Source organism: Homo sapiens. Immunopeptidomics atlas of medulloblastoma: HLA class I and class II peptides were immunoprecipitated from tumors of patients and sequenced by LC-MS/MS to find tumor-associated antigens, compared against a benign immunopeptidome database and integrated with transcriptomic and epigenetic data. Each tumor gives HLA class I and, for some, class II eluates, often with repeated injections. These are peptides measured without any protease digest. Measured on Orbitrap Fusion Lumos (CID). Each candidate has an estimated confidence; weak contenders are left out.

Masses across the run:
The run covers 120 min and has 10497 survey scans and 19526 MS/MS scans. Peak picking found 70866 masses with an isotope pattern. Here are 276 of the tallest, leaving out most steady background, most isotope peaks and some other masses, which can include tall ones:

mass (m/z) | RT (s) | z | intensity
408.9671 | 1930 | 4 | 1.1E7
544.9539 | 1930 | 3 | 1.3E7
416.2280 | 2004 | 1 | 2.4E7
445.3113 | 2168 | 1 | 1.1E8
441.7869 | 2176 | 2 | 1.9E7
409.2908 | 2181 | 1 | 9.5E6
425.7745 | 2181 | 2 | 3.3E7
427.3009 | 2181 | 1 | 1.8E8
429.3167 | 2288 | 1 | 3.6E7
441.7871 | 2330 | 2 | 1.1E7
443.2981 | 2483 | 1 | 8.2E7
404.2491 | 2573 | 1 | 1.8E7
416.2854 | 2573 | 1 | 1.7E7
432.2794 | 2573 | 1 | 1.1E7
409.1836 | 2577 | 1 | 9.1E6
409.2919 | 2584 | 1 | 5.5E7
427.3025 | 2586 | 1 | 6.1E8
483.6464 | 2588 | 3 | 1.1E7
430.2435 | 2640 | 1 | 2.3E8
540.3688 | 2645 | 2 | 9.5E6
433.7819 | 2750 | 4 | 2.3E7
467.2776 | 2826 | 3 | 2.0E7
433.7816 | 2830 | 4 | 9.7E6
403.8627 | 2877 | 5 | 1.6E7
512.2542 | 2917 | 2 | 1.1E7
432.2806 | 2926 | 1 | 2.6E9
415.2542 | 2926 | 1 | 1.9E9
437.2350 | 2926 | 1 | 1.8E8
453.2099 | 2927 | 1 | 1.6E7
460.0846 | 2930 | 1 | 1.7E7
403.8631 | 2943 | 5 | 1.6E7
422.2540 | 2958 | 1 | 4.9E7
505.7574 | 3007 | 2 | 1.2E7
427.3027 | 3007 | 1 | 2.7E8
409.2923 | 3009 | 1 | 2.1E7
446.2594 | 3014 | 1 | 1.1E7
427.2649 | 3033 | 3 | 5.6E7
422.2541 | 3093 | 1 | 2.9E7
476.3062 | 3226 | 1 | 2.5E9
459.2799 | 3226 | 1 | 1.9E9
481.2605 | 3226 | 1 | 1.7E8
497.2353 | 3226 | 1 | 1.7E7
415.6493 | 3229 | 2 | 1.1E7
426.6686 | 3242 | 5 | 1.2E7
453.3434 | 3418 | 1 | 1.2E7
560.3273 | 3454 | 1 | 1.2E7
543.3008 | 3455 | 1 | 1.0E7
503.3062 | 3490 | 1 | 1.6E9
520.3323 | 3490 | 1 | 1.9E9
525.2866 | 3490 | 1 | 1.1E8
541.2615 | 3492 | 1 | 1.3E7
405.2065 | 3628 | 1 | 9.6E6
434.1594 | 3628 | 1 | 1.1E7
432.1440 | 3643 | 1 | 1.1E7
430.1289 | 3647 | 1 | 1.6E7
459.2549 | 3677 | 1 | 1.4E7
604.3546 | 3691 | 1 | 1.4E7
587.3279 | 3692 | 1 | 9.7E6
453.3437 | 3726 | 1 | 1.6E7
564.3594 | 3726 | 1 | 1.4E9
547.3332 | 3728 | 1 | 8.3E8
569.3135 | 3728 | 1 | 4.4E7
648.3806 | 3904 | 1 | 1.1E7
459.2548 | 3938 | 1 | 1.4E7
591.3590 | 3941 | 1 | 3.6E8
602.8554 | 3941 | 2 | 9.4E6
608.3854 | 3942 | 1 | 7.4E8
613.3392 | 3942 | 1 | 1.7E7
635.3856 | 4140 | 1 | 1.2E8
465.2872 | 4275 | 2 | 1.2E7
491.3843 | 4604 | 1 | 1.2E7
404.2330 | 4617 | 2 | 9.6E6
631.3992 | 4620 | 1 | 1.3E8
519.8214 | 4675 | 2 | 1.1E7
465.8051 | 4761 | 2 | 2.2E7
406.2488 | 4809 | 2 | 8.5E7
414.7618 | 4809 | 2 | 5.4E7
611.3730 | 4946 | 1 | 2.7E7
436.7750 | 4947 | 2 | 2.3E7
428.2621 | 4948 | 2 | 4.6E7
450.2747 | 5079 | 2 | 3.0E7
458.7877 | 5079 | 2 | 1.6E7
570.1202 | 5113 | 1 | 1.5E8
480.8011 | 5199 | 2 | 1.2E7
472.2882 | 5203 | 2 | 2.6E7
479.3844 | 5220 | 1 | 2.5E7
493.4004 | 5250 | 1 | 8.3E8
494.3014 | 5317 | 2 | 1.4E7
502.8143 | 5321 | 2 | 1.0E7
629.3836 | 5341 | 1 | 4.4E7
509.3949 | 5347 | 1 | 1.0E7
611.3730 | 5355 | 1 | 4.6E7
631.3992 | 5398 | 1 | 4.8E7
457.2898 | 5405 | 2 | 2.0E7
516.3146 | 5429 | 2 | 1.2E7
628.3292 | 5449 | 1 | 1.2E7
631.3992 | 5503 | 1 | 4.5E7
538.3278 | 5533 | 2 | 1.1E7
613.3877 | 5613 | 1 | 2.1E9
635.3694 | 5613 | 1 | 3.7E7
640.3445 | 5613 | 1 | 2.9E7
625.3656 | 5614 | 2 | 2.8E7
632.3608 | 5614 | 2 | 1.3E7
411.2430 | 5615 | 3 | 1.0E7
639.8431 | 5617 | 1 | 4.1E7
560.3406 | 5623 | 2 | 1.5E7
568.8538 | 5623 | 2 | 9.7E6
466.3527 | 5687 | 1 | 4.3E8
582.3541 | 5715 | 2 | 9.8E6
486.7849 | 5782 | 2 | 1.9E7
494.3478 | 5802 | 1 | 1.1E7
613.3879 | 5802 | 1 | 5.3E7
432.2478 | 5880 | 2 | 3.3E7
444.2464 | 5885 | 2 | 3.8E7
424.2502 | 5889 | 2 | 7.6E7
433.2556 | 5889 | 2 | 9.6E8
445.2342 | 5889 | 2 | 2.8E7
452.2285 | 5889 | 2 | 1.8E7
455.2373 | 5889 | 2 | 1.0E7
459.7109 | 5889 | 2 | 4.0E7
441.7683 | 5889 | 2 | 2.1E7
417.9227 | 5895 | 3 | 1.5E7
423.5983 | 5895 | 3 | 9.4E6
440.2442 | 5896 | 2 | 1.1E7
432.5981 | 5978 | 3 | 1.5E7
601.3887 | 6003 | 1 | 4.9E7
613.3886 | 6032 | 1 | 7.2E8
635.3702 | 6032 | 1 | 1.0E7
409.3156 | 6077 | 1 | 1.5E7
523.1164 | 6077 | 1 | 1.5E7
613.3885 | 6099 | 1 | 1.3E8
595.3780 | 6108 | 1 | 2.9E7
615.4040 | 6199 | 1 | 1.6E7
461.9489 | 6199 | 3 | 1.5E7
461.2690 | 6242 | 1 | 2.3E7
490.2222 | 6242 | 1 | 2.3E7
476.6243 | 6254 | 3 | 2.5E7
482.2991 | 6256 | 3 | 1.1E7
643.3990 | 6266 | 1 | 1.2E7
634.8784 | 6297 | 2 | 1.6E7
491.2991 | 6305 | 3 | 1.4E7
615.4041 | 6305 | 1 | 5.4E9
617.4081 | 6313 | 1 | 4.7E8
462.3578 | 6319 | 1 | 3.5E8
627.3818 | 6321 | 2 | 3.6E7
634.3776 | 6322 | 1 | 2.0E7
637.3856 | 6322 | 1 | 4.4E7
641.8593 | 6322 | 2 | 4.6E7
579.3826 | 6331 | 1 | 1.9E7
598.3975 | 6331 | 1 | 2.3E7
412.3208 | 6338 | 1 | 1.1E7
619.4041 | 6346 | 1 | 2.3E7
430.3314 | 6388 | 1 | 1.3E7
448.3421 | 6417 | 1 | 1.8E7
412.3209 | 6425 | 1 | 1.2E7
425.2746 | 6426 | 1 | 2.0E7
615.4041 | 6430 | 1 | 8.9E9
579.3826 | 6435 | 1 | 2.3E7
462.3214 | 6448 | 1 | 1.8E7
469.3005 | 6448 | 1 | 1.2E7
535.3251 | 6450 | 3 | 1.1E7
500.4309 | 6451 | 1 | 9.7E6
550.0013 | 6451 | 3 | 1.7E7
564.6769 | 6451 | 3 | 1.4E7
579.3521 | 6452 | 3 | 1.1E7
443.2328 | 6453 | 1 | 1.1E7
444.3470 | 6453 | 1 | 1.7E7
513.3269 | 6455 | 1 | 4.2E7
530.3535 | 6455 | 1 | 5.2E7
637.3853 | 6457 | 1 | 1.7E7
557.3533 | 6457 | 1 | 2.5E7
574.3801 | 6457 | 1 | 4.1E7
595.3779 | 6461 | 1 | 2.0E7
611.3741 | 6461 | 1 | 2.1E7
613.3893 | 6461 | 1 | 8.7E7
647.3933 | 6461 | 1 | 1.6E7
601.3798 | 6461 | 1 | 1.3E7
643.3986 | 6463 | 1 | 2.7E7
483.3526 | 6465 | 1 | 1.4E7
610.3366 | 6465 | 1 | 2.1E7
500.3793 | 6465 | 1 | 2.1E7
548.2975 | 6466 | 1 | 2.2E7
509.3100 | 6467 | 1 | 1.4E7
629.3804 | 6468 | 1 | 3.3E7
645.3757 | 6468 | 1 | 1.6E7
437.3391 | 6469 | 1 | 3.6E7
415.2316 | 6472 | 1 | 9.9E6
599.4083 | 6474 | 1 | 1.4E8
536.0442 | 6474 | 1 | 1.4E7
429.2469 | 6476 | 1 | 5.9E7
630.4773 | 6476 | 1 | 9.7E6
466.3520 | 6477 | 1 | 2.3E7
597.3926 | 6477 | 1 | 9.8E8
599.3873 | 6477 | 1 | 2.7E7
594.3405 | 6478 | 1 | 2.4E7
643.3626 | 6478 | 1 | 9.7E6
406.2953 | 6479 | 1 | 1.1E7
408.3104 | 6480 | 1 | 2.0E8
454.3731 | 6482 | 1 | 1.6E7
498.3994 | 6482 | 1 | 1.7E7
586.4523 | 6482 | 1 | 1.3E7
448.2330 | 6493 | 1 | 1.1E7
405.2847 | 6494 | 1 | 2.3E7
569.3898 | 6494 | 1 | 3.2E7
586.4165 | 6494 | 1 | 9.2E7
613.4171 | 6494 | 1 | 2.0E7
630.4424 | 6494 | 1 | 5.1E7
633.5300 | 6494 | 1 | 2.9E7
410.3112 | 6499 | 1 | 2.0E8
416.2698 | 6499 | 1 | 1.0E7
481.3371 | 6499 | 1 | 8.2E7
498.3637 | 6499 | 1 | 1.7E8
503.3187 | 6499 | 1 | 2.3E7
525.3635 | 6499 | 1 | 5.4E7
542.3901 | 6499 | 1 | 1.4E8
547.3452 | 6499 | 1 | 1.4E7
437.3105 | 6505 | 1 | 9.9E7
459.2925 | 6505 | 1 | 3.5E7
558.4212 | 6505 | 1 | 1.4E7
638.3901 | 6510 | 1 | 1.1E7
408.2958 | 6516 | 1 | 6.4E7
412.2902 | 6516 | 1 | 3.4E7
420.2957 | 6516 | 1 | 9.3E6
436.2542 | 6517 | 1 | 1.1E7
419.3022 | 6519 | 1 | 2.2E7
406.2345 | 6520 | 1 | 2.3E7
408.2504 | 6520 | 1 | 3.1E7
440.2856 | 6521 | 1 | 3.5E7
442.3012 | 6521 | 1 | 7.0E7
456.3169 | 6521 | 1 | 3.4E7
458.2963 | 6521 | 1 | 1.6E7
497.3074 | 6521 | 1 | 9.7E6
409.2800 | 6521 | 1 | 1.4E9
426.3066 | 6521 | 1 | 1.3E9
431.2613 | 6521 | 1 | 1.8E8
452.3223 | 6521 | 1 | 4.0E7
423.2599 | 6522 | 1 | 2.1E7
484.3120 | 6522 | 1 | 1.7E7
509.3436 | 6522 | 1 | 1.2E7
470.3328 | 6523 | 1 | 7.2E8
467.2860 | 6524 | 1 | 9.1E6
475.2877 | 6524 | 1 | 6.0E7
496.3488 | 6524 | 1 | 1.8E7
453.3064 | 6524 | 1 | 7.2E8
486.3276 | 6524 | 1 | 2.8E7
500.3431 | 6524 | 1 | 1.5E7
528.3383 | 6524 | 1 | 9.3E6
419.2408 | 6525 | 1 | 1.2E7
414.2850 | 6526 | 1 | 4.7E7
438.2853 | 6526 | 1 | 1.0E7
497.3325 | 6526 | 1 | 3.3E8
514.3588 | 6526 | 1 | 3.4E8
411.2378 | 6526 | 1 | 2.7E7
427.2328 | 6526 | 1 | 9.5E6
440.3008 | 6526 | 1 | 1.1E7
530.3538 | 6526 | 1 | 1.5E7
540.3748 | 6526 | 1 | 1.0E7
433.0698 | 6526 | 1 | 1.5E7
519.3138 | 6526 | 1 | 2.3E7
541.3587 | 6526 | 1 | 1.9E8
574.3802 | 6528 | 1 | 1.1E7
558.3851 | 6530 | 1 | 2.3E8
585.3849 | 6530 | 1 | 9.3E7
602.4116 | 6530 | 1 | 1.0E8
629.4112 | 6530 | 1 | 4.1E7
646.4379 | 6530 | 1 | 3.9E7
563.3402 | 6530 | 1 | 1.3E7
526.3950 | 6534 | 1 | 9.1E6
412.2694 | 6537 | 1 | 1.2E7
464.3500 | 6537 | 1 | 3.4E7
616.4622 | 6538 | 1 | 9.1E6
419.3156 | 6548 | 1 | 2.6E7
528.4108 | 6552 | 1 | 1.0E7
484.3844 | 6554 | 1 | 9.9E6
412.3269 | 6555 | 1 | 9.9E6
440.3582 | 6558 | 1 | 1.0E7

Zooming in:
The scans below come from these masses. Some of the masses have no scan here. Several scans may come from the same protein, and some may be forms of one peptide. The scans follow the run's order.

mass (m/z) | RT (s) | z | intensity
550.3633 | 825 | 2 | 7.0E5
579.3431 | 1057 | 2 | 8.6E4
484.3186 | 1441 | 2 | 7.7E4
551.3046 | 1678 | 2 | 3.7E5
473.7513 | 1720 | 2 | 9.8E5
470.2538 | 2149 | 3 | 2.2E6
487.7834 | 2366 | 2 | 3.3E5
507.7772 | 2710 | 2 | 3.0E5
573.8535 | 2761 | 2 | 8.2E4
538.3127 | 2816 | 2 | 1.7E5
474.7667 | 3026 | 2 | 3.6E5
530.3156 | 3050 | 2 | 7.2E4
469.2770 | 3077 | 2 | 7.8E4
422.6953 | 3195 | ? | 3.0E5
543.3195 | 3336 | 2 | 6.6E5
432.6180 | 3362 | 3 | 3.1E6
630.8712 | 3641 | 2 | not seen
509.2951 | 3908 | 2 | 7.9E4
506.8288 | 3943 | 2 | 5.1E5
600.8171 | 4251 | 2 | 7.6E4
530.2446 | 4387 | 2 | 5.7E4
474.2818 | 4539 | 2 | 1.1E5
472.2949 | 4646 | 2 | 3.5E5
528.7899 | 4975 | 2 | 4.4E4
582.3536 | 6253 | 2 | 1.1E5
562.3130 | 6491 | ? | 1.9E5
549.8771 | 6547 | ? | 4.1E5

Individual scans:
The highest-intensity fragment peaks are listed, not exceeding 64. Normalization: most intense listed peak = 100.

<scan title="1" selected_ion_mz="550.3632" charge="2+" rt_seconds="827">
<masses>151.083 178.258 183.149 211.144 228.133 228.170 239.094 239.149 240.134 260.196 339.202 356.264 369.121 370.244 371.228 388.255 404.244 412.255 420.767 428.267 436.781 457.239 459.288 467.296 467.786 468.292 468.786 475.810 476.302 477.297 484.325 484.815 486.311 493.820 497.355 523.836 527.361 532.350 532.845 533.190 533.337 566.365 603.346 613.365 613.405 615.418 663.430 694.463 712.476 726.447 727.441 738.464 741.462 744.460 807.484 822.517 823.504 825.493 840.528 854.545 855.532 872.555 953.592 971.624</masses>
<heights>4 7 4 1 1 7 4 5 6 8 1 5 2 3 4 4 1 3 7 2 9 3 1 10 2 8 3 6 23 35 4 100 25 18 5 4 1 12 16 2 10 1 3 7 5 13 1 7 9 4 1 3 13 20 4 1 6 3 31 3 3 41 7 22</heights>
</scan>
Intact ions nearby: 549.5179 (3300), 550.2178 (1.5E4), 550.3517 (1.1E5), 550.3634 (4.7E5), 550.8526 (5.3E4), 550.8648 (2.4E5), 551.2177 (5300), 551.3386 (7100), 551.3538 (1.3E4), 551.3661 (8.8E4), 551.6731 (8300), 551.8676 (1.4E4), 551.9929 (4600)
Interpreted peaks: y2 +KL = 260.196, y3 +Q = 388.255, y5 +KV = 615.418, y6 +E = 744.460, y7 +K = 872.555, y7++ = 436.781, y8 +V = 971.624, y8++ = 486.311, b2 +KV = 228.170, b3 +K = 356.264, b5 +EK = 613.405, b6 +V = 712.476, b7 +Q = 840.528, b7++ = 420.767, b8++ +K = 484.815, y3-H2O = 370.244, y3-NH3 = 371.228, y6-H2O = 726.447, y7-H2O = 854.545, y7-NH3 = 855.532, y7-NH3++ = 428.267, b2-NH3 = 211.144, b4-H2O = 467.296, b6-H2O = 694.463, b7-H2O = 822.517, b7-NH3 = 823.504, b7-NH3++ = 412.255, b8-H2O++ = 475.810, b8-NH3++ = 476.302, int. VQ = 228.133, int. KVQK = 484.325
Assignment: KVKEKVQKL (near certain)
Protein: Septin-7 (SEPTIN7, Q16181)

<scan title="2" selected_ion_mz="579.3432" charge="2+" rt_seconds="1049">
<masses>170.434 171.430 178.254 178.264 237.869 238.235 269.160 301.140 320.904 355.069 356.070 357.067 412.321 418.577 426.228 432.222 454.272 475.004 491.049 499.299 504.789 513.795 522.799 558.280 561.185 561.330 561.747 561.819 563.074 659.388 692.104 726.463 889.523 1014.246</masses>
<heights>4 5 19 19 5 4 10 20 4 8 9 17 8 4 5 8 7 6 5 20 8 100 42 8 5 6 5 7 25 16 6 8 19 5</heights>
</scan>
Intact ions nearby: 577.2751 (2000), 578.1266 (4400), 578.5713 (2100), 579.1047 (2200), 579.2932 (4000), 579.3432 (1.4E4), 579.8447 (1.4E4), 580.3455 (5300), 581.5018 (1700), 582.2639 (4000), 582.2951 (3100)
Interpreted peaks: y2 +HL = 269.160, y3 +Y = 432.222, y5 +KV = 659.388, b4 = 499.299, b6 +KV = 726.463, b7 +Y = 889.523, b8++ +H = 513.795, b8-H2O++ = 504.789
Assignment: RVKDKVYHL (near certain)
Protein: Rhombotin-2 (LMO2, P25791)

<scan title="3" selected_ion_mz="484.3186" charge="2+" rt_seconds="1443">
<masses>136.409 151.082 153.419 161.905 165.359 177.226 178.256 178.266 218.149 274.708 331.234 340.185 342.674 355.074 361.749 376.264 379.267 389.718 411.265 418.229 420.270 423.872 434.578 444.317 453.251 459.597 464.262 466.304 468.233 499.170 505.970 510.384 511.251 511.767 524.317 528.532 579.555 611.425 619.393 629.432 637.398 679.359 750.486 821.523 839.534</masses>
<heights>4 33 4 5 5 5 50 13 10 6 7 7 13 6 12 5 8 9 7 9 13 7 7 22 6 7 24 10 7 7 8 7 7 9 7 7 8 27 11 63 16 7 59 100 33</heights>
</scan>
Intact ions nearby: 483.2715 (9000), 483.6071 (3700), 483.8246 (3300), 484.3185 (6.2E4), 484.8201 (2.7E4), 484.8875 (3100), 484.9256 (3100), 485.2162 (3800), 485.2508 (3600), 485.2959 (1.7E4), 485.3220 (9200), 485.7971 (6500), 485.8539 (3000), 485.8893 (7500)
Interpreted peaks: y2 +AK = 218.149, y3 +L = 331.234, y4 +I = 444.317, y6 +GK = 629.432, y7++ +K = 379.267, b5 = 524.317, b6 +I = 637.398, b7 +L = 750.486, b8 +A = 821.523, b8++ = 411.265, b6-H2O = 619.393
Assignment: [-17.0265]-QVKGKILAK (near certain)
Protein: Large ribosomal subunit protein eL21 (RPL21, P46778)

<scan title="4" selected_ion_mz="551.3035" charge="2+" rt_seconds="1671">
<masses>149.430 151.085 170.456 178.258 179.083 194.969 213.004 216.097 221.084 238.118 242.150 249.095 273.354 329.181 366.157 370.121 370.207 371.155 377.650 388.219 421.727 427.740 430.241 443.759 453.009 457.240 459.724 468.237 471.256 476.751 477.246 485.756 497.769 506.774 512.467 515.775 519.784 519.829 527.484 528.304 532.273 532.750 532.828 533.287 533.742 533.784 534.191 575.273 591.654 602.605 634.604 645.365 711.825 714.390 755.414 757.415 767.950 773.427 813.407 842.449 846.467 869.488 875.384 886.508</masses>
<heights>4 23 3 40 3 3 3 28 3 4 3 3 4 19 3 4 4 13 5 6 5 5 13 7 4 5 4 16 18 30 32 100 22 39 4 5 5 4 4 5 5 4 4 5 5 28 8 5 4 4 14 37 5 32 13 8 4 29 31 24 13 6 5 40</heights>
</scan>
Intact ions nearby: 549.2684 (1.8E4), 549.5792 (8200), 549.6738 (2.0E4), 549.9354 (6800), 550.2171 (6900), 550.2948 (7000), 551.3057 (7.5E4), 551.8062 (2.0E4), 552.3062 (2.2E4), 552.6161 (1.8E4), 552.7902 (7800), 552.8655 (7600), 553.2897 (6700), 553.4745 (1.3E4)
Interpreted peaks: y3 +QQI = 388.219, y5 +TR = 645.365, y6 +Q = 773.427, y7 +L = 886.508, y7++ = 443.759, b2 +SQ = 216.097, b3 +L = 329.181, b4 +Q = 457.240, b6 +TR = 714.390, b7 +Q = 842.449, b7++ = 421.727, b8++ +Q = 485.756, y2-H2O = 242.150, y3-H2O = 370.207, y6-H2O = 755.414, y7-NH3 = 869.488, b8-H2O++ = 476.751, b8-NH3++ = 477.246, int. QLQT = 471.256
Assignment: SQLQTRQQI (near certain)
Protein: Signal transducer and activator of transcription 3 (STAT3, P40763)

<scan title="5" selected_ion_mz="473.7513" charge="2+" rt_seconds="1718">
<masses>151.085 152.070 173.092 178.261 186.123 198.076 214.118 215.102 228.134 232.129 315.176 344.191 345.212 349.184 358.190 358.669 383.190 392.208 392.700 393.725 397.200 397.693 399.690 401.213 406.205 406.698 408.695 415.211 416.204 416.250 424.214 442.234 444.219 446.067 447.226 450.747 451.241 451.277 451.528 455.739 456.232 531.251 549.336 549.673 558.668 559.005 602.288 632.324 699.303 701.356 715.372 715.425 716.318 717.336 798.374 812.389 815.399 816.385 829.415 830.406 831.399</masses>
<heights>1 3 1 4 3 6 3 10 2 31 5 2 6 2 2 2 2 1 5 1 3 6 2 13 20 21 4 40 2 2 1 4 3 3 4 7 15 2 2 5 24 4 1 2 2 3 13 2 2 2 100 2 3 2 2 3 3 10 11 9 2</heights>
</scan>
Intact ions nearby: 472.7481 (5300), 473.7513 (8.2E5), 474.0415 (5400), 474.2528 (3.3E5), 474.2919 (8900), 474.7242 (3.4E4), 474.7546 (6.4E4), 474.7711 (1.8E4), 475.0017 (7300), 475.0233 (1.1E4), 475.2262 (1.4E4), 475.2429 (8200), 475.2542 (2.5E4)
Interpreted peaks: y2 +NV = 232.129, y3 +I = 345.212, y4 +A = 416.250, y6 +ES = 632.324, b3 +GTR = 315.176, b4 +E = 444.219, b5 +S = 531.251, b6 +A = 602.288, b7 +I = 715.372, b7++ = 358.190, b8 +N = 829.415, b8++ = 415.211, y2-H2O = 214.118, y2-NH3 = 215.102, b7-H2O++ = 349.184, b8-NH3 = 812.389, b8-H2O++ = 406.205, b8-NH3++ = 406.698, int. IN = 228.134
Assignment: GTRESAINV (near certain)
Protein: Stomatin-like protein 2, mitochondrial (STOML2, Q9UJZ1)

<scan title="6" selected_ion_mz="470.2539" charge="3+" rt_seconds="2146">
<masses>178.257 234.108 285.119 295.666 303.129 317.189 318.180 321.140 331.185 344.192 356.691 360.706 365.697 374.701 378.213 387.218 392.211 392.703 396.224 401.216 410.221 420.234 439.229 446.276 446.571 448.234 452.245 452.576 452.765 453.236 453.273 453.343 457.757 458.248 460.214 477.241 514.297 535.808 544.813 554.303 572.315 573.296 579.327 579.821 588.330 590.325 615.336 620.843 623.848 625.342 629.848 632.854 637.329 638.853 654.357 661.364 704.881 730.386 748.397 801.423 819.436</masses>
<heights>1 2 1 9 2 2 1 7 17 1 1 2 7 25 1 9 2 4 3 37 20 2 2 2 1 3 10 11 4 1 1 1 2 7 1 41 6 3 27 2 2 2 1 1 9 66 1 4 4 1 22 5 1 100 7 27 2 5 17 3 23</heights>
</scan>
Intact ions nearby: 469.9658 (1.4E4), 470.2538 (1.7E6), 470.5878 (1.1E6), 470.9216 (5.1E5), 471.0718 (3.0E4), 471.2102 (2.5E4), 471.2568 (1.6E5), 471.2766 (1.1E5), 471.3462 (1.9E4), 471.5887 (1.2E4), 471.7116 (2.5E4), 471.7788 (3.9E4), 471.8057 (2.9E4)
Interpreted peaks: y2 +TN = 234.108, y3 +S = 321.140, y4 +R = 477.241, y5 +I = 590.325, y5++ = 295.666, y8++ +FSA = 448.234, y12++ = 632.854, b4 = 344.192, b6 +VA = 514.297, b7 +F = 661.364, b7++ = 331.185, b8 +S = 748.397, b8++ = 374.701, b9 +A = 819.436, b9++ = 410.221, b11++ +IR = 544.813, b12++ +S = 588.330, b13++ +T = 638.853, y3-H2O = 303.129, y4-NH3 = 460.214, y5-H2O = 572.315, y5-NH3 = 573.296, y8-H2O++ = 439.229, y12-H2O++ = 623.848, b8-H2O = 730.386, b8-H2O++ = 365.697, b9-H2O = 801.423, b9-H2O++ = 401.216, b10-H2O++ = 457.757, b10-NH3++ = 458.248, b11-H2O++ = 535.808, b12-H2O++ = 579.327, b12-NH3++ = 579.821, b13-H2O++ = 629.848, precursor++ = 704.881, int. VAF = 318.180, int. KVAF = 446.276
Assignment: GSAKVAFSAIRSTN (very likely)
Protein: Cerebellin-1 (CBLN1, P23435)

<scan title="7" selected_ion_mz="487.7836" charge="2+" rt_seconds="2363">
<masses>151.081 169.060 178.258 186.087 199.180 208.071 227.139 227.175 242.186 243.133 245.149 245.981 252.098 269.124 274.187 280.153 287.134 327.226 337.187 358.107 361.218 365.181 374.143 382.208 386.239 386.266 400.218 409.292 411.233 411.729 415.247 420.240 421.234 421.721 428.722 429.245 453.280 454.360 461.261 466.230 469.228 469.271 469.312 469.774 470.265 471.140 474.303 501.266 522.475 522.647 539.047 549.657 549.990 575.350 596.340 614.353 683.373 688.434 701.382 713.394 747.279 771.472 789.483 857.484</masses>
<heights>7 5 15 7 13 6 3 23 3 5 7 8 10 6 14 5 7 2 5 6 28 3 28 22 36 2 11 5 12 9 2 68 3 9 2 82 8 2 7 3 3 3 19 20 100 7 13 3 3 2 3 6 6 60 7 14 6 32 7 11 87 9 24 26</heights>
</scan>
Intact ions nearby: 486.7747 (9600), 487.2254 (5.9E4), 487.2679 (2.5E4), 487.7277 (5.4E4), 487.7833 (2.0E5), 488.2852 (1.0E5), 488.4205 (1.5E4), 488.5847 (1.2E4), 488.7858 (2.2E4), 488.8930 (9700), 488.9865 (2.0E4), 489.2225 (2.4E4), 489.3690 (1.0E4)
Interpreted peaks: y2 +RV = 274.187, y3 +S = 361.218, y4 +I = 474.303, y5 +T = 575.350, y6 +I = 688.434, y7 +T = 789.483, b2 +GQ = 186.087, b3 +T = 287.134, b4 +I = 400.218, b5 +T = 501.266, b6 +I = 614.353, b7 +S = 701.382, b8 +R = 857.484, b8++ = 429.245, y7-H2O = 771.472, y7-H2O++ = 386.239, b2-NH3 = 169.060, b3-H2O = 269.124, b4-H2O = 382.208, b6-H2O = 596.340, b7-H2O = 683.373, b8-H2O++ = 420.240
Assignment: GQTITISRV (near certain)
Protein: Pre-mRNA 3'-end-processing factor FIP1 (FIP1L1, Q6UN15)

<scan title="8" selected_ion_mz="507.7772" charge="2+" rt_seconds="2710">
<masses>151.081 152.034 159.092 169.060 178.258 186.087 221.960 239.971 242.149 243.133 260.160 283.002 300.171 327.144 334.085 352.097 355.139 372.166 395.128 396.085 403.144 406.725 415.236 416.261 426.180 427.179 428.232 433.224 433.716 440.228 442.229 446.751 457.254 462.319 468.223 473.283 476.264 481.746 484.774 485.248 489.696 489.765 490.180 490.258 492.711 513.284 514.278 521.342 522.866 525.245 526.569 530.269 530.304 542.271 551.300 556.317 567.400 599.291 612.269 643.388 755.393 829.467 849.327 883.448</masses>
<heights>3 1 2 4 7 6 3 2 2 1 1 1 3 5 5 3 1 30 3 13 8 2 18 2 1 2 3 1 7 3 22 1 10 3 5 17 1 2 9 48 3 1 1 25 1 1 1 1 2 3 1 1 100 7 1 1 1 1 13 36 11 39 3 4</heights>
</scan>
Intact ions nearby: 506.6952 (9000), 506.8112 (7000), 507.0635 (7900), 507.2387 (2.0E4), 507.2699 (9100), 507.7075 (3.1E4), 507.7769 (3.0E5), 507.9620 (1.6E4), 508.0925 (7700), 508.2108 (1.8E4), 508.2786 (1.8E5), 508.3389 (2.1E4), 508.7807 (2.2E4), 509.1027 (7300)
Interpreted peaks: y2 +QI = 260.160, y3 +R = 416.261, y4 +G = 473.283, y5 +G = 530.304, y6 +L = 643.388, y7 +W = 829.467, y7++ = 415.236, b2 +GQ = 186.087, b3 +W = 372.166, b4 +L = 485.248, b5 +G = 542.271, b6 +G = 599.291, b7 +R = 755.393, b8 +Q = 883.448, b8++ = 442.229, y2-H2O = 242.149, y2-NH3 = 243.133, y7-NH3++ = 406.725, b2-NH3 = 169.060, b3-NH3 = 355.139, b4-NH3 = 468.223, b5-NH3 = 525.245, b8-H2O++ = 433.224, b8-NH3++ = 433.716, a4 = 457.254, a5 = 514.278, int. WL = 300.171, immonium W = 159.092
Assignment: GQWLGGRQI (near certain)
Protein: Cytotoxic granule associated RNA binding protein TIA1 (TIA1, P31483) (or a close relative)

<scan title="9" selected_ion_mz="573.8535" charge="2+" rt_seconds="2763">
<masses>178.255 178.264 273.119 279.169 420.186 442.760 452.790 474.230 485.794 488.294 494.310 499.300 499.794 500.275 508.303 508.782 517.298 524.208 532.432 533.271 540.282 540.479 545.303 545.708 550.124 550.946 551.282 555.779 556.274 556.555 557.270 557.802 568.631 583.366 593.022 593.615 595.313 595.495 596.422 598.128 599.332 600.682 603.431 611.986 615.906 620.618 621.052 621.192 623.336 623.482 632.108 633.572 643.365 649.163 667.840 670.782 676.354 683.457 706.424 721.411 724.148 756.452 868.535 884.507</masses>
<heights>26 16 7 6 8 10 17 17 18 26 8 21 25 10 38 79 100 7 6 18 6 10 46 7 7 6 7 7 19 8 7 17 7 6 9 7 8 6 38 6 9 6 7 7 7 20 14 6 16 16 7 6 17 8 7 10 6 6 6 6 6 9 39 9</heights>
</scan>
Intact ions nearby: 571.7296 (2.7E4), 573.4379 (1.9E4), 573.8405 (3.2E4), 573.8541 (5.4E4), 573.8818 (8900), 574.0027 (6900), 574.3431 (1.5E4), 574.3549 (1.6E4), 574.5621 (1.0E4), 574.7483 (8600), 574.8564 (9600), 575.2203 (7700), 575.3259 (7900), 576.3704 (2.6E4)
Interpreted peaks: y2 +FL = 279.169, y5 +SGQ = 551.282, b5 = 596.422, b6 +S = 683.457, b8 +GQ = 868.535, b9++ +F = 508.303, y5-H2O = 533.271, b9-H2O++ = 499.300, b9-NH3++ = 499.794, int. SGQ = 273.119, int. SGQF = 420.186
Assignment: RVKVISGQFL (very likely)
Protein: 1-phosphatidylinositol 4,5-bisphosphate phosphodiesterase beta-3 (PLCB3, Q01970)

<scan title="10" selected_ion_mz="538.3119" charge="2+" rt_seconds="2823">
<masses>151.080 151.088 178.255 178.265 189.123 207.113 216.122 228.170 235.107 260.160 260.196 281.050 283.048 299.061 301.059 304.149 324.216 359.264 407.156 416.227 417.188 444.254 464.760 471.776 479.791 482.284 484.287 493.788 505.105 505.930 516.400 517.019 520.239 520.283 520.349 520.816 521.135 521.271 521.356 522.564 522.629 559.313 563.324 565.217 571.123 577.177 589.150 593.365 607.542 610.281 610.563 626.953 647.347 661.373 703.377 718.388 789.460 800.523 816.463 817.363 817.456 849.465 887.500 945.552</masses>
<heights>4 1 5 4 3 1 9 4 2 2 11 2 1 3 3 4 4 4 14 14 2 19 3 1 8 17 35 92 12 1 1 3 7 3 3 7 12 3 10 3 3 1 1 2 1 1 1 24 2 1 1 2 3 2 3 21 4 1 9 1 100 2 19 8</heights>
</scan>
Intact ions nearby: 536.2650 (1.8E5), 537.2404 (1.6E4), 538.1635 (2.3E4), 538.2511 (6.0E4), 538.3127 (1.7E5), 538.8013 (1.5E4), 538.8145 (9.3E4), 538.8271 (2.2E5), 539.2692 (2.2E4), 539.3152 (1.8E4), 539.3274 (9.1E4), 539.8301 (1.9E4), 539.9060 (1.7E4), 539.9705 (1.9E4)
Interpreted peaks: y2 +VA = 189.123, y3 +A = 260.160, y8 = 800.523, b6 = 703.377, b7 +L = 816.463, b8 +A = 887.500, b8++ = 444.254, b9++ +V = 493.788
Assignment: M[+15.9949]QSKVLLAVA (near certain)
Protein: Vascular endothelial growth factor receptor 2 (KDR, P35968)
Probably co-isolated: RVIDYAVKI/2 at m/z 538.83, with y2 = 260.196, y3 = 359.264, b4 = 484.287, y5 = 593.365, b5 = 647.347, b6 = 718.388, b7 = 817.456, b8 = 945.552

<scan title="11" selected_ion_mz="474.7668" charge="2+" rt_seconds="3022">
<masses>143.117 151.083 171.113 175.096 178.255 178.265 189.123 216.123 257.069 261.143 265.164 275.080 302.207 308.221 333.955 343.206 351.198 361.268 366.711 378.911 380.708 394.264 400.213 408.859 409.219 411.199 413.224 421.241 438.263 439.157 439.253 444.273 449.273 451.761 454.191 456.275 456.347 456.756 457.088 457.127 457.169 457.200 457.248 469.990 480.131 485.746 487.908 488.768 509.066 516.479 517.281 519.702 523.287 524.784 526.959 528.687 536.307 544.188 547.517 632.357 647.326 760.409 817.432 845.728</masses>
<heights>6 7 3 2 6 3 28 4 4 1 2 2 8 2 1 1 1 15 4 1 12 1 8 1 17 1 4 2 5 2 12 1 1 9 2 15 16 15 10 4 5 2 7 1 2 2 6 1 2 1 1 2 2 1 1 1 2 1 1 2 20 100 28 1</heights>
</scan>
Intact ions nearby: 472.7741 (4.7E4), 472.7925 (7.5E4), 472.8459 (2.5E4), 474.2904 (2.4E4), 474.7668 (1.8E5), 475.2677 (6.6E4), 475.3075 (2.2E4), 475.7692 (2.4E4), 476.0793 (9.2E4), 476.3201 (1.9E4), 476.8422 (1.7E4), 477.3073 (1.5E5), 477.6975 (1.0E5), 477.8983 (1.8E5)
Interpreted peaks: y2 +GI = 189.123, y3 +I = 302.207, y4 +F = 449.273, y5 +S = 536.307, b4 = 413.224, b6 +SF = 647.326, b7 +I = 760.409, b7++ = 380.708, b8 +G = 817.432, b8++ = 409.219, y2-H2O = 171.113, b8-H2O++ = 400.213
Assignment: RQGASFIGI (very likely); alternatively RQGASFLGI (long shot)
The sequence fits with Ile and with Leu.
Protein: Myosin-10 (MYH10, P35580) (or a close relative)

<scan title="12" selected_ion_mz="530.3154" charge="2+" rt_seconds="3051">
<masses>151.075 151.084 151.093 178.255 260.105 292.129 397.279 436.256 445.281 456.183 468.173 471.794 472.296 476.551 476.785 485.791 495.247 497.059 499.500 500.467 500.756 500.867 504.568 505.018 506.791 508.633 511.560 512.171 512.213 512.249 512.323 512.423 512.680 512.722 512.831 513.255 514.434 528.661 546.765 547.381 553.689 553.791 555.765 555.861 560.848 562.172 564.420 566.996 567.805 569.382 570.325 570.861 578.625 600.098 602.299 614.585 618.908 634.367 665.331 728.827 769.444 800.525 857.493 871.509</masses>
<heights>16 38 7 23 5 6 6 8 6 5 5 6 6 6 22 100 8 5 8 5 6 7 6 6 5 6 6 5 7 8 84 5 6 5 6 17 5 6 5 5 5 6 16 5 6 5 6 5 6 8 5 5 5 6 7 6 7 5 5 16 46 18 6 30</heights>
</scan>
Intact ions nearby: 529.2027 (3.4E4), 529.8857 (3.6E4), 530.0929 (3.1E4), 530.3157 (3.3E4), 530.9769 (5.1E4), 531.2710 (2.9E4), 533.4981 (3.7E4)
Relative to scan 10, this peptide measures about 15.99 Da lighter. Recurring here: scan 10's y8. Moved by the same mass, divided by the ion's charge: that scan's b8 to 871.509, b8++ to 436.256, b9++ to 485.791.
Interpreted peaks: y8 = 800.525, b2 +MQ = 260.105, b8 = 871.509, b8++ = 436.256, b9++ +V = 485.791, b9-H2O++ = 476.785, int. VLLA = 397.279
Assignment: MQSKVLLAVA (very likely)
Protein: Vascular endothelial growth factor receptor 2 (KDR, P35968)

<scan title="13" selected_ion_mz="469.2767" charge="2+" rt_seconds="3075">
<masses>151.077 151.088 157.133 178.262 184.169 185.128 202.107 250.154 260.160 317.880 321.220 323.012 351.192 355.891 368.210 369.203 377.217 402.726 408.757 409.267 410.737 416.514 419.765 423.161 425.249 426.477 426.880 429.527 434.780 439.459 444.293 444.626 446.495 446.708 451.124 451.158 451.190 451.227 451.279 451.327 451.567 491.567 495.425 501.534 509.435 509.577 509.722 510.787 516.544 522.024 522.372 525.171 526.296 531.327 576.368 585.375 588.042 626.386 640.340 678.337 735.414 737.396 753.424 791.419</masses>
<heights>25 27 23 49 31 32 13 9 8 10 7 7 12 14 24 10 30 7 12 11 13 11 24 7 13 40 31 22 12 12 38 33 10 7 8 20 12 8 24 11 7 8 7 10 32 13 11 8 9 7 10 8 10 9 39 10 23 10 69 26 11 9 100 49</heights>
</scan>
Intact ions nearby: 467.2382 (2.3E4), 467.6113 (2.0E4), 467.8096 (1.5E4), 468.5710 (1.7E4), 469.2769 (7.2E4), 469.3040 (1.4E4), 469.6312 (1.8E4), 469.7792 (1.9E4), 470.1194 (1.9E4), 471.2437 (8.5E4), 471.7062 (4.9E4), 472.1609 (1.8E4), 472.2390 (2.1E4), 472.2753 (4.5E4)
Interpreted peaks: y4 = 425.249, y5 +T = 526.296, y6 +N = 640.340, y7 +L = 753.424, y7++ = 377.217, b2 +AL = 185.128, b8++ = 410.737, y7-H2O = 735.414, y7-H2O++ = 368.210, a2 = 157.133
Assignment: ALLNTAVHV (near certain)
Protein: Very long chain fatty acid elongase 7 (ELOVL7, A1L3X0)

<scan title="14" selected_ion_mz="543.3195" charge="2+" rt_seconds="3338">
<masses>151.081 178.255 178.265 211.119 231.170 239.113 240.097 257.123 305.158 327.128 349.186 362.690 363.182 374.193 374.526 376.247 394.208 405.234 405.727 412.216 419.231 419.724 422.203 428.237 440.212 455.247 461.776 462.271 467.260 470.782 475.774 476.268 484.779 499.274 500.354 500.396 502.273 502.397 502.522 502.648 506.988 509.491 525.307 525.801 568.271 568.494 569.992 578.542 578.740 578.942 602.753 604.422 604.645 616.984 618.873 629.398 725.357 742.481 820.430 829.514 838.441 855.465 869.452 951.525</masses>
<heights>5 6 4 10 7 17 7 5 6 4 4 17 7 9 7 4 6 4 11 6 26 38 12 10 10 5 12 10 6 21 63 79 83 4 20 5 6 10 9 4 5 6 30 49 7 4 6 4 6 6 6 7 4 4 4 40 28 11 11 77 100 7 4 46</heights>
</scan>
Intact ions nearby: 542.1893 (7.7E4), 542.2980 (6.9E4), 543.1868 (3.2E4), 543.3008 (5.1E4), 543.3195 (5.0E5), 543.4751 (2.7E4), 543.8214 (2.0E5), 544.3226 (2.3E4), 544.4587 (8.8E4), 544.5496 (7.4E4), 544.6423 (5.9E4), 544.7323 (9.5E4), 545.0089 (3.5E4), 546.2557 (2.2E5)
Interpreted peaks: y2 +LV = 231.170, y4 +RL = 500.354, y5 +E = 629.398, y6 +I = 742.481, y7 +S = 829.514, b2 +QQ = 257.123, b7 = 855.465, b7++ = 428.237, b8++ +L = 484.779, b2-H2O = 239.113, b2-NH3 = 240.097, b3-NH3 = 327.128, b4-NH3 = 440.212, b5-H2O = 568.271, b6-NH3 = 725.357, b6-H2O++ = 362.690, b6-NH3++ = 363.182, b7-NH3 = 838.441, b7-H2O++ = 419.231, b7-NH3++ = 419.724, b8-NH3 = 951.525, b8-H2O++ = 475.774, b8-NH3++ = 476.268
Assignment: QQSIERLLV (near certain)
Protein: NHP2-like protein 1 (SNU13, P55769)

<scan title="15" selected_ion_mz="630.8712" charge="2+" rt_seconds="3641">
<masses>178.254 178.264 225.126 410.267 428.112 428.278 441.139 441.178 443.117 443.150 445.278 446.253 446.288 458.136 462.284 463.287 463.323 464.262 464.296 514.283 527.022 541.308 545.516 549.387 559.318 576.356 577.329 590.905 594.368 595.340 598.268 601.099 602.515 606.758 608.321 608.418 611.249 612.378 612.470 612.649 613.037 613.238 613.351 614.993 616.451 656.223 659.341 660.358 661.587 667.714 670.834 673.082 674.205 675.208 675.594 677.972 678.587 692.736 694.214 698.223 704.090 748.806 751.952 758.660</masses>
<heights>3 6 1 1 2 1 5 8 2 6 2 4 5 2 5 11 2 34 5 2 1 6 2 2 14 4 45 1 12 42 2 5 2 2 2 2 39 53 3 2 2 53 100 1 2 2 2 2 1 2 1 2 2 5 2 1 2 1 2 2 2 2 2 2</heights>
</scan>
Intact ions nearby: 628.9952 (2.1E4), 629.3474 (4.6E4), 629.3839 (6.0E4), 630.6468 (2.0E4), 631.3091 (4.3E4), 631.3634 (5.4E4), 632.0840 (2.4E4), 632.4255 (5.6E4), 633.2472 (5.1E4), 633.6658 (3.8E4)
Interpreted peaks: -
Assignment: unknown

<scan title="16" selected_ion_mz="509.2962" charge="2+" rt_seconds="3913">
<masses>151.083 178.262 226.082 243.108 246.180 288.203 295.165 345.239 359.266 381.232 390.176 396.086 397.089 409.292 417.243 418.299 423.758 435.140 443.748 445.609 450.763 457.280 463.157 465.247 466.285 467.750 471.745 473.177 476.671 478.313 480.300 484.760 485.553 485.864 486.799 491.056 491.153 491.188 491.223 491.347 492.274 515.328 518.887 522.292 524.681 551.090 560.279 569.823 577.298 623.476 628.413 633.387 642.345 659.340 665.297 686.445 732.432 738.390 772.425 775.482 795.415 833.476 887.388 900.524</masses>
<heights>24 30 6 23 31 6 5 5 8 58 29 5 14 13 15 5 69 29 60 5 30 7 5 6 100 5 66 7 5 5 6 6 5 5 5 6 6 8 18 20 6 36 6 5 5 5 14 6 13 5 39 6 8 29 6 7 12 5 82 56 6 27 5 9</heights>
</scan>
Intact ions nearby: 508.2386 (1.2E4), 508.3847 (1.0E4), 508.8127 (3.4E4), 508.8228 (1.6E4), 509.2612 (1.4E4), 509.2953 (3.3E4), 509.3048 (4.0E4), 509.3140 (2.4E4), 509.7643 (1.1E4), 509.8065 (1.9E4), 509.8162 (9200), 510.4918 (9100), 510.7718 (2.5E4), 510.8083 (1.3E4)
Interpreted peaks: y2 +RI = 288.203, y5 +GGL = 515.328, y6 +L = 628.413, y7 +F = 775.482, b2 +NQ = 243.108, b3 +F = 390.176, b5 +LG = 560.279, b8++ +GLR = 443.748, b2-NH3 = 226.082
Assignment: NQFLGGLRI (near certain)
Protein: Synaptotagmin-like protein 2 (SYTL2, Q9HCH5)

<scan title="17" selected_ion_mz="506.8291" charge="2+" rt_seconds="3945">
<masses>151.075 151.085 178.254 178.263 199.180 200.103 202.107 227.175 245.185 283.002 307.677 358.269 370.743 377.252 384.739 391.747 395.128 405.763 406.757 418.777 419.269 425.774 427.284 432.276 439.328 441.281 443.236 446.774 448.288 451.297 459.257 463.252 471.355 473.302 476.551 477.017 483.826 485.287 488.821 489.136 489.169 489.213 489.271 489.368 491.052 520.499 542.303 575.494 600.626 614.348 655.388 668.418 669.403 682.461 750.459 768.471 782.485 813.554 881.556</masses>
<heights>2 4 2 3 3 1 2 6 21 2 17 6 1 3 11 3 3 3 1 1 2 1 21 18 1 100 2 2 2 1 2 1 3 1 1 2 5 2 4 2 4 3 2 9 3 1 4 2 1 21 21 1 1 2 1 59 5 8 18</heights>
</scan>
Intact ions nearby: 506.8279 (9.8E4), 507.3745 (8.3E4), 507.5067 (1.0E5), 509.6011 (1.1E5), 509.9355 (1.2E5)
Interpreted peaks: y2 +LL = 245.185, y3 +L = 358.269, y4 +L = 471.355, y7 +SRV = 813.554, b2 +AQ = 200.103, b4 +SR = 443.236, b5 +V = 542.303, b6 +L = 655.388, b7 +L = 768.471, b7++ = 384.739, b8 +L = 881.556, b8++ = 441.281, y2-H2O = 227.175, b7-H2O = 750.459, b8-H2O++ = 432.276, int. VLLL = 439.328
Assignment: AQSRVLLLL (near certain)
Protein: Podocan (PODN, Q7Z5L7)

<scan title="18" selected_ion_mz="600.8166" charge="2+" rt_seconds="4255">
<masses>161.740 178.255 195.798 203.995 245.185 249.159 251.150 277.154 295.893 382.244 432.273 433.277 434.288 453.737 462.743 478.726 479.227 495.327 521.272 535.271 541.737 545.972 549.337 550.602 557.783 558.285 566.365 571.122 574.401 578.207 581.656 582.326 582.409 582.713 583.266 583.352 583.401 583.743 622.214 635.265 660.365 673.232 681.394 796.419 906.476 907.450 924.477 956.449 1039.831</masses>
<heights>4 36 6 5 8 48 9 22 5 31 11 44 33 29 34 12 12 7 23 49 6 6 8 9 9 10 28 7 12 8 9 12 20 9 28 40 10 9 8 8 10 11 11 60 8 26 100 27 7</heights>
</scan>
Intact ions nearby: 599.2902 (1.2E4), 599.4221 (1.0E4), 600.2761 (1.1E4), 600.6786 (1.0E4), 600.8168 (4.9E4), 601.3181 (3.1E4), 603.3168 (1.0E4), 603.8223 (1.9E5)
Interpreted peaks: y2 +LL = 245.185, y3 +H = 382.244, y4 +L = 495.327, y5 +A = 566.365, y6 +D = 681.394, y7 +D = 796.419, y8 +Q = 924.477, y8++ = 462.743, b2 +YL = 277.154, b5 +QDD = 635.265, b8 +ALH = 956.449, b8++ = 478.726, b9++ +L = 535.271, y8-NH3 = 907.450, y8-H2O++ = 453.737, a2 = 249.159, int. LH = 251.150, b8++ M+1 = 479.227
Assignment: YLQDDALHLL (near certain)
Protein: Cerebral cavernous malformations 2 protein-like (CCM2L, Q9NUG4)

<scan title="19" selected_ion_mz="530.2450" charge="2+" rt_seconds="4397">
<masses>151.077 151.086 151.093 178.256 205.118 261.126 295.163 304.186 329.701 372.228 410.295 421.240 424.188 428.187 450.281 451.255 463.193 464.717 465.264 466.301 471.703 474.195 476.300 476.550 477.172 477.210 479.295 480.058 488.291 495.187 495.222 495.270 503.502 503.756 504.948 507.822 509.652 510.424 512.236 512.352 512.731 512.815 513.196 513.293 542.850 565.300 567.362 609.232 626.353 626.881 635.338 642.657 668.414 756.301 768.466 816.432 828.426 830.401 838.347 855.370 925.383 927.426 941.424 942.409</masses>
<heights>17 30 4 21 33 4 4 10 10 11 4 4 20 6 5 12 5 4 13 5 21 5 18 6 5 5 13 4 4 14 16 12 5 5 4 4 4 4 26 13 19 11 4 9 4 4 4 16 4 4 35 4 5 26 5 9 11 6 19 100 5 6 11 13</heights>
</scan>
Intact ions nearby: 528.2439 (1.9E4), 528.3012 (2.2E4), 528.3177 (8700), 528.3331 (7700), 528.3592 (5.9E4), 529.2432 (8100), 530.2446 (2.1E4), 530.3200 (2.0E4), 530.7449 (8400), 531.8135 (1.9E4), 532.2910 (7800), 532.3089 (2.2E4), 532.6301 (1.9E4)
Interpreted peaks: y2 +SV = 205.118, y3 +V = 304.186, y4 +F = 451.255, y5 +N = 565.300, b4 = 495.187, b5 +N = 609.232, b6 +F = 756.301, b7 +V = 855.370, b8 +S = 942.409, b7-NH3 = 838.347, b8-NH3 = 925.383
Assignment: AM[+15.9949]FENFVSV (near certain)
Protein: Nuclear cap-binding protein subunit 1 (NCBP1, Q09161)

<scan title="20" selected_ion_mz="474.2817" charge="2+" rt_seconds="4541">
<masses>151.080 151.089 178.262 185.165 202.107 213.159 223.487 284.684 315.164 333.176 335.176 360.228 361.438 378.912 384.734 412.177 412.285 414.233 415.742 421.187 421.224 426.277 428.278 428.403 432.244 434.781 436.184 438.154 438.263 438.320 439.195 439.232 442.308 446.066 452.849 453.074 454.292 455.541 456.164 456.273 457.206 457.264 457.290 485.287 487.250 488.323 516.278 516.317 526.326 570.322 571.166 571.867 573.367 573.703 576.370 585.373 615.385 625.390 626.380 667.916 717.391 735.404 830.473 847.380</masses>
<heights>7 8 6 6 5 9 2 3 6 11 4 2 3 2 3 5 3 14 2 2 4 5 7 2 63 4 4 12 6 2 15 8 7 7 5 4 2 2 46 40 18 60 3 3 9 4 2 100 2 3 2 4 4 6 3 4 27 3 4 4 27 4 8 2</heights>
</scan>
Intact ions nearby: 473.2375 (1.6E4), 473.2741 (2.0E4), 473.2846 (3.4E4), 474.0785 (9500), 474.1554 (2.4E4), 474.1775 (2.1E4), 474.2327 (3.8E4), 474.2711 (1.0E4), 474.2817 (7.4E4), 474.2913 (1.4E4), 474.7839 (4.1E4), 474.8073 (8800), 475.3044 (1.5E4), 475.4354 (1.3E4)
Interpreted peaks: y3 +NTV = 333.176, y4 +V = 432.244, y7 +FGV = 735.404, b2 +VL = 213.159, b3 +F = 360.228, b5 +GV = 516.317, b6 +V = 615.385, b8 +NT = 830.473, y3-H2O = 315.164, y4-H2O = 414.233, y6-H2O = 570.322, y7-H2O = 717.391, a2 = 185.165, a5 = 488.323
Assignment: VLFGVVNTV (near certain)
Protein: Protein-cysteine N-palmitoyltransferase HHAT-like protein (HHATL, Q9HCP6)

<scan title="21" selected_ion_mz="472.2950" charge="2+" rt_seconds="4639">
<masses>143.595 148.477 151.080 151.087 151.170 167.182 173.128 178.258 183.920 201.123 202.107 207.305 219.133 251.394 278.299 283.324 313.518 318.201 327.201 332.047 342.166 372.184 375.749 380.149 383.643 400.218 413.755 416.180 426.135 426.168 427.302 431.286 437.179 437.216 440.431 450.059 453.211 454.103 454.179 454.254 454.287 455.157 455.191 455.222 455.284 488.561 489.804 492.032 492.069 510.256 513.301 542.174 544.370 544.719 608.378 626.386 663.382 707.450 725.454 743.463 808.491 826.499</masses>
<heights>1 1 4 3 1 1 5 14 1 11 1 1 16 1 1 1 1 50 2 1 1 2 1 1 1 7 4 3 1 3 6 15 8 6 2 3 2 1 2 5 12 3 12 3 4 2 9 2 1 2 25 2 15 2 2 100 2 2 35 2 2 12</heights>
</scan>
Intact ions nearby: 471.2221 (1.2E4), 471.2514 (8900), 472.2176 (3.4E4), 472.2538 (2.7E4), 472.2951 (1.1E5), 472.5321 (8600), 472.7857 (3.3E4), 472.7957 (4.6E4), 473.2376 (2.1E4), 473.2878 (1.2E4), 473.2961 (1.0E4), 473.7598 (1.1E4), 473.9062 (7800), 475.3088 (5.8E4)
Interpreted peaks: y2 +TV = 219.133, y3 +V = 318.201, y4 +I = 431.286, y5 +I = 544.370, y7 +AQ = 743.463, b2 +SI = 201.123, b4 +AQ = 400.218, b5 +I = 513.301, b6 +I = 626.386, b7 +V = 725.454, b8 +T = 826.499, b6-H2O = 608.378, b7-H2O = 707.450, b8-H2O = 808.491, a2 = 173.128
Assignment: SIAQIIVTV (near certain)
Protein: Broad substrate specificity ATP-binding cassette transporter ABCG2 (ABCG2, Q9UNQ0)

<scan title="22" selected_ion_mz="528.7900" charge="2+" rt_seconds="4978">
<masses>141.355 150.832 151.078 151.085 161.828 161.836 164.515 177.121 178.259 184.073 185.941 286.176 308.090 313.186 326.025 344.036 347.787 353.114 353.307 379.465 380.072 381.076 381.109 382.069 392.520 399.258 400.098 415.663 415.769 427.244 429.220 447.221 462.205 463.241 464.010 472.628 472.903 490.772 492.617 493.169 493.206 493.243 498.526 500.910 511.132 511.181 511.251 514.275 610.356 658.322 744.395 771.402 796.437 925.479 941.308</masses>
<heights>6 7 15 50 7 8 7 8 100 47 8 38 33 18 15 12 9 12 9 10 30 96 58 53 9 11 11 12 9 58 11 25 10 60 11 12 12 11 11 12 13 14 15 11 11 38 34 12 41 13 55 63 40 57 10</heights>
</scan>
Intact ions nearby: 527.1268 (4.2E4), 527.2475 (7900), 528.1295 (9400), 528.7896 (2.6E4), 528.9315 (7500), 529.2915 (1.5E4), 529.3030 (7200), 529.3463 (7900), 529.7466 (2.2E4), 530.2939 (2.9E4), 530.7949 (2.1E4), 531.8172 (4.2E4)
Interpreted peaks: y3 +WEL = 447.221, y6 +PLS = 744.395, b3 +IQA = 313.186, b6 +PLS = 610.356, b7 +W = 796.437, b8 +E = 925.479
Assignment: IQAPLSWEL (very likely)
Protein: Thiol S-methyltransferase TMT1A (TMT1A, Q9H8H3)

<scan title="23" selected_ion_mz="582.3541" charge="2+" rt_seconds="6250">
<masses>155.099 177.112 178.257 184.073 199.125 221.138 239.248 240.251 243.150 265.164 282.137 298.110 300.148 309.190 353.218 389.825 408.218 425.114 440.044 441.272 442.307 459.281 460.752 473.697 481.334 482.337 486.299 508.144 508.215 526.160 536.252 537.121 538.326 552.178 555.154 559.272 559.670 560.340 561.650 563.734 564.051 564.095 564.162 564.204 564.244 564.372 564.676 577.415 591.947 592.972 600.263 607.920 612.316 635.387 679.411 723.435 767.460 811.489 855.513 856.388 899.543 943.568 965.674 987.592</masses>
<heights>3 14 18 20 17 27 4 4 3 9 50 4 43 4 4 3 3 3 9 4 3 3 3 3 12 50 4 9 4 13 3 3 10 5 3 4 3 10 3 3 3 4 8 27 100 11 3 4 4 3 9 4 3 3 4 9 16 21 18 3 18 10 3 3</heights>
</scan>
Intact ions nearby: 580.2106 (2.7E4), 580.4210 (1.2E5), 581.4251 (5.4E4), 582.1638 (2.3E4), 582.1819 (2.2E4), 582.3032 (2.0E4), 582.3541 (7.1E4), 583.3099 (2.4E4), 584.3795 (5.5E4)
Interpreted peaks: -
Assignment: unidentified

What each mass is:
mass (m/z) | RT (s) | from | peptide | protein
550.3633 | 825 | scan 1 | KVKEKVQKL | SEPTIN7
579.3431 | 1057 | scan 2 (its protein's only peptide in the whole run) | RVKDKVYHL | LMO2 (rests on one peptide)
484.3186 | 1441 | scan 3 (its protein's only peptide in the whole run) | [-17.0265]-QVKGKILAK | RPL21 (rests on one peptide)
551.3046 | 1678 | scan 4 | SQLQTRQQI | STAT3
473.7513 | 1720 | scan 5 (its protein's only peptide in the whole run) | GTRESAINV | STOML2 (rests on one peptide)
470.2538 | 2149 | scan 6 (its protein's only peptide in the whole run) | GSAKVAFSAIRSTN | CBLN1 (rests on one peptide)
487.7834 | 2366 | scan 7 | GQTITISRV | FIP1L1
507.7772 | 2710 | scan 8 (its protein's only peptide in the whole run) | GQWLGGRQI | TIA1 (or a close relative) (rests on one peptide)
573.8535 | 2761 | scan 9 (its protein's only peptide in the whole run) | RVKVISGQFL | PLCB3 (rests on one peptide)
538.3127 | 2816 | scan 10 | M[+15.9949]QSKVLLAVA | KDR
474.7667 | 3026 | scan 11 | RQGASFIGI | MYH10 (or a close relative)
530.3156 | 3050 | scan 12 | MQSKVLLAVA | KDR
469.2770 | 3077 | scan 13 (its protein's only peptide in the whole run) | ALLNTAVHV | ELOVL7 (rests on one peptide)
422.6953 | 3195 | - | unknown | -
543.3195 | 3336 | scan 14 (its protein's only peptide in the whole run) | QQSIERLLV | SNU13 (rests on one peptide)
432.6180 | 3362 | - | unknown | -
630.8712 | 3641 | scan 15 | unknown | -
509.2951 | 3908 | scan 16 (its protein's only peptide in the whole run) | NQFLGGLRI | SYTL2 (rests on one peptide)
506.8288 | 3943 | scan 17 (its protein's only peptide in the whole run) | AQSRVLLLL | PODN (rests on one peptide)
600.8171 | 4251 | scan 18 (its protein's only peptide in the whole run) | YLQDDALHLL | CCM2L (rests on one peptide)
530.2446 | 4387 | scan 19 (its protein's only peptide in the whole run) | AM[+15.9949]FENFVSV | NCBP1 (rests on one peptide)
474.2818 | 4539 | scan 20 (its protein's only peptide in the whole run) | VLFGVVNTV | HHATL (rests on one peptide)
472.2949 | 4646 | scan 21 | SIAQIIVTV | ABCG2
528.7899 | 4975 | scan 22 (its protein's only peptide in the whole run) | IQAPLSWEL | TMT1A (rests on one peptide)
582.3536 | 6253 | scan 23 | unknown | -
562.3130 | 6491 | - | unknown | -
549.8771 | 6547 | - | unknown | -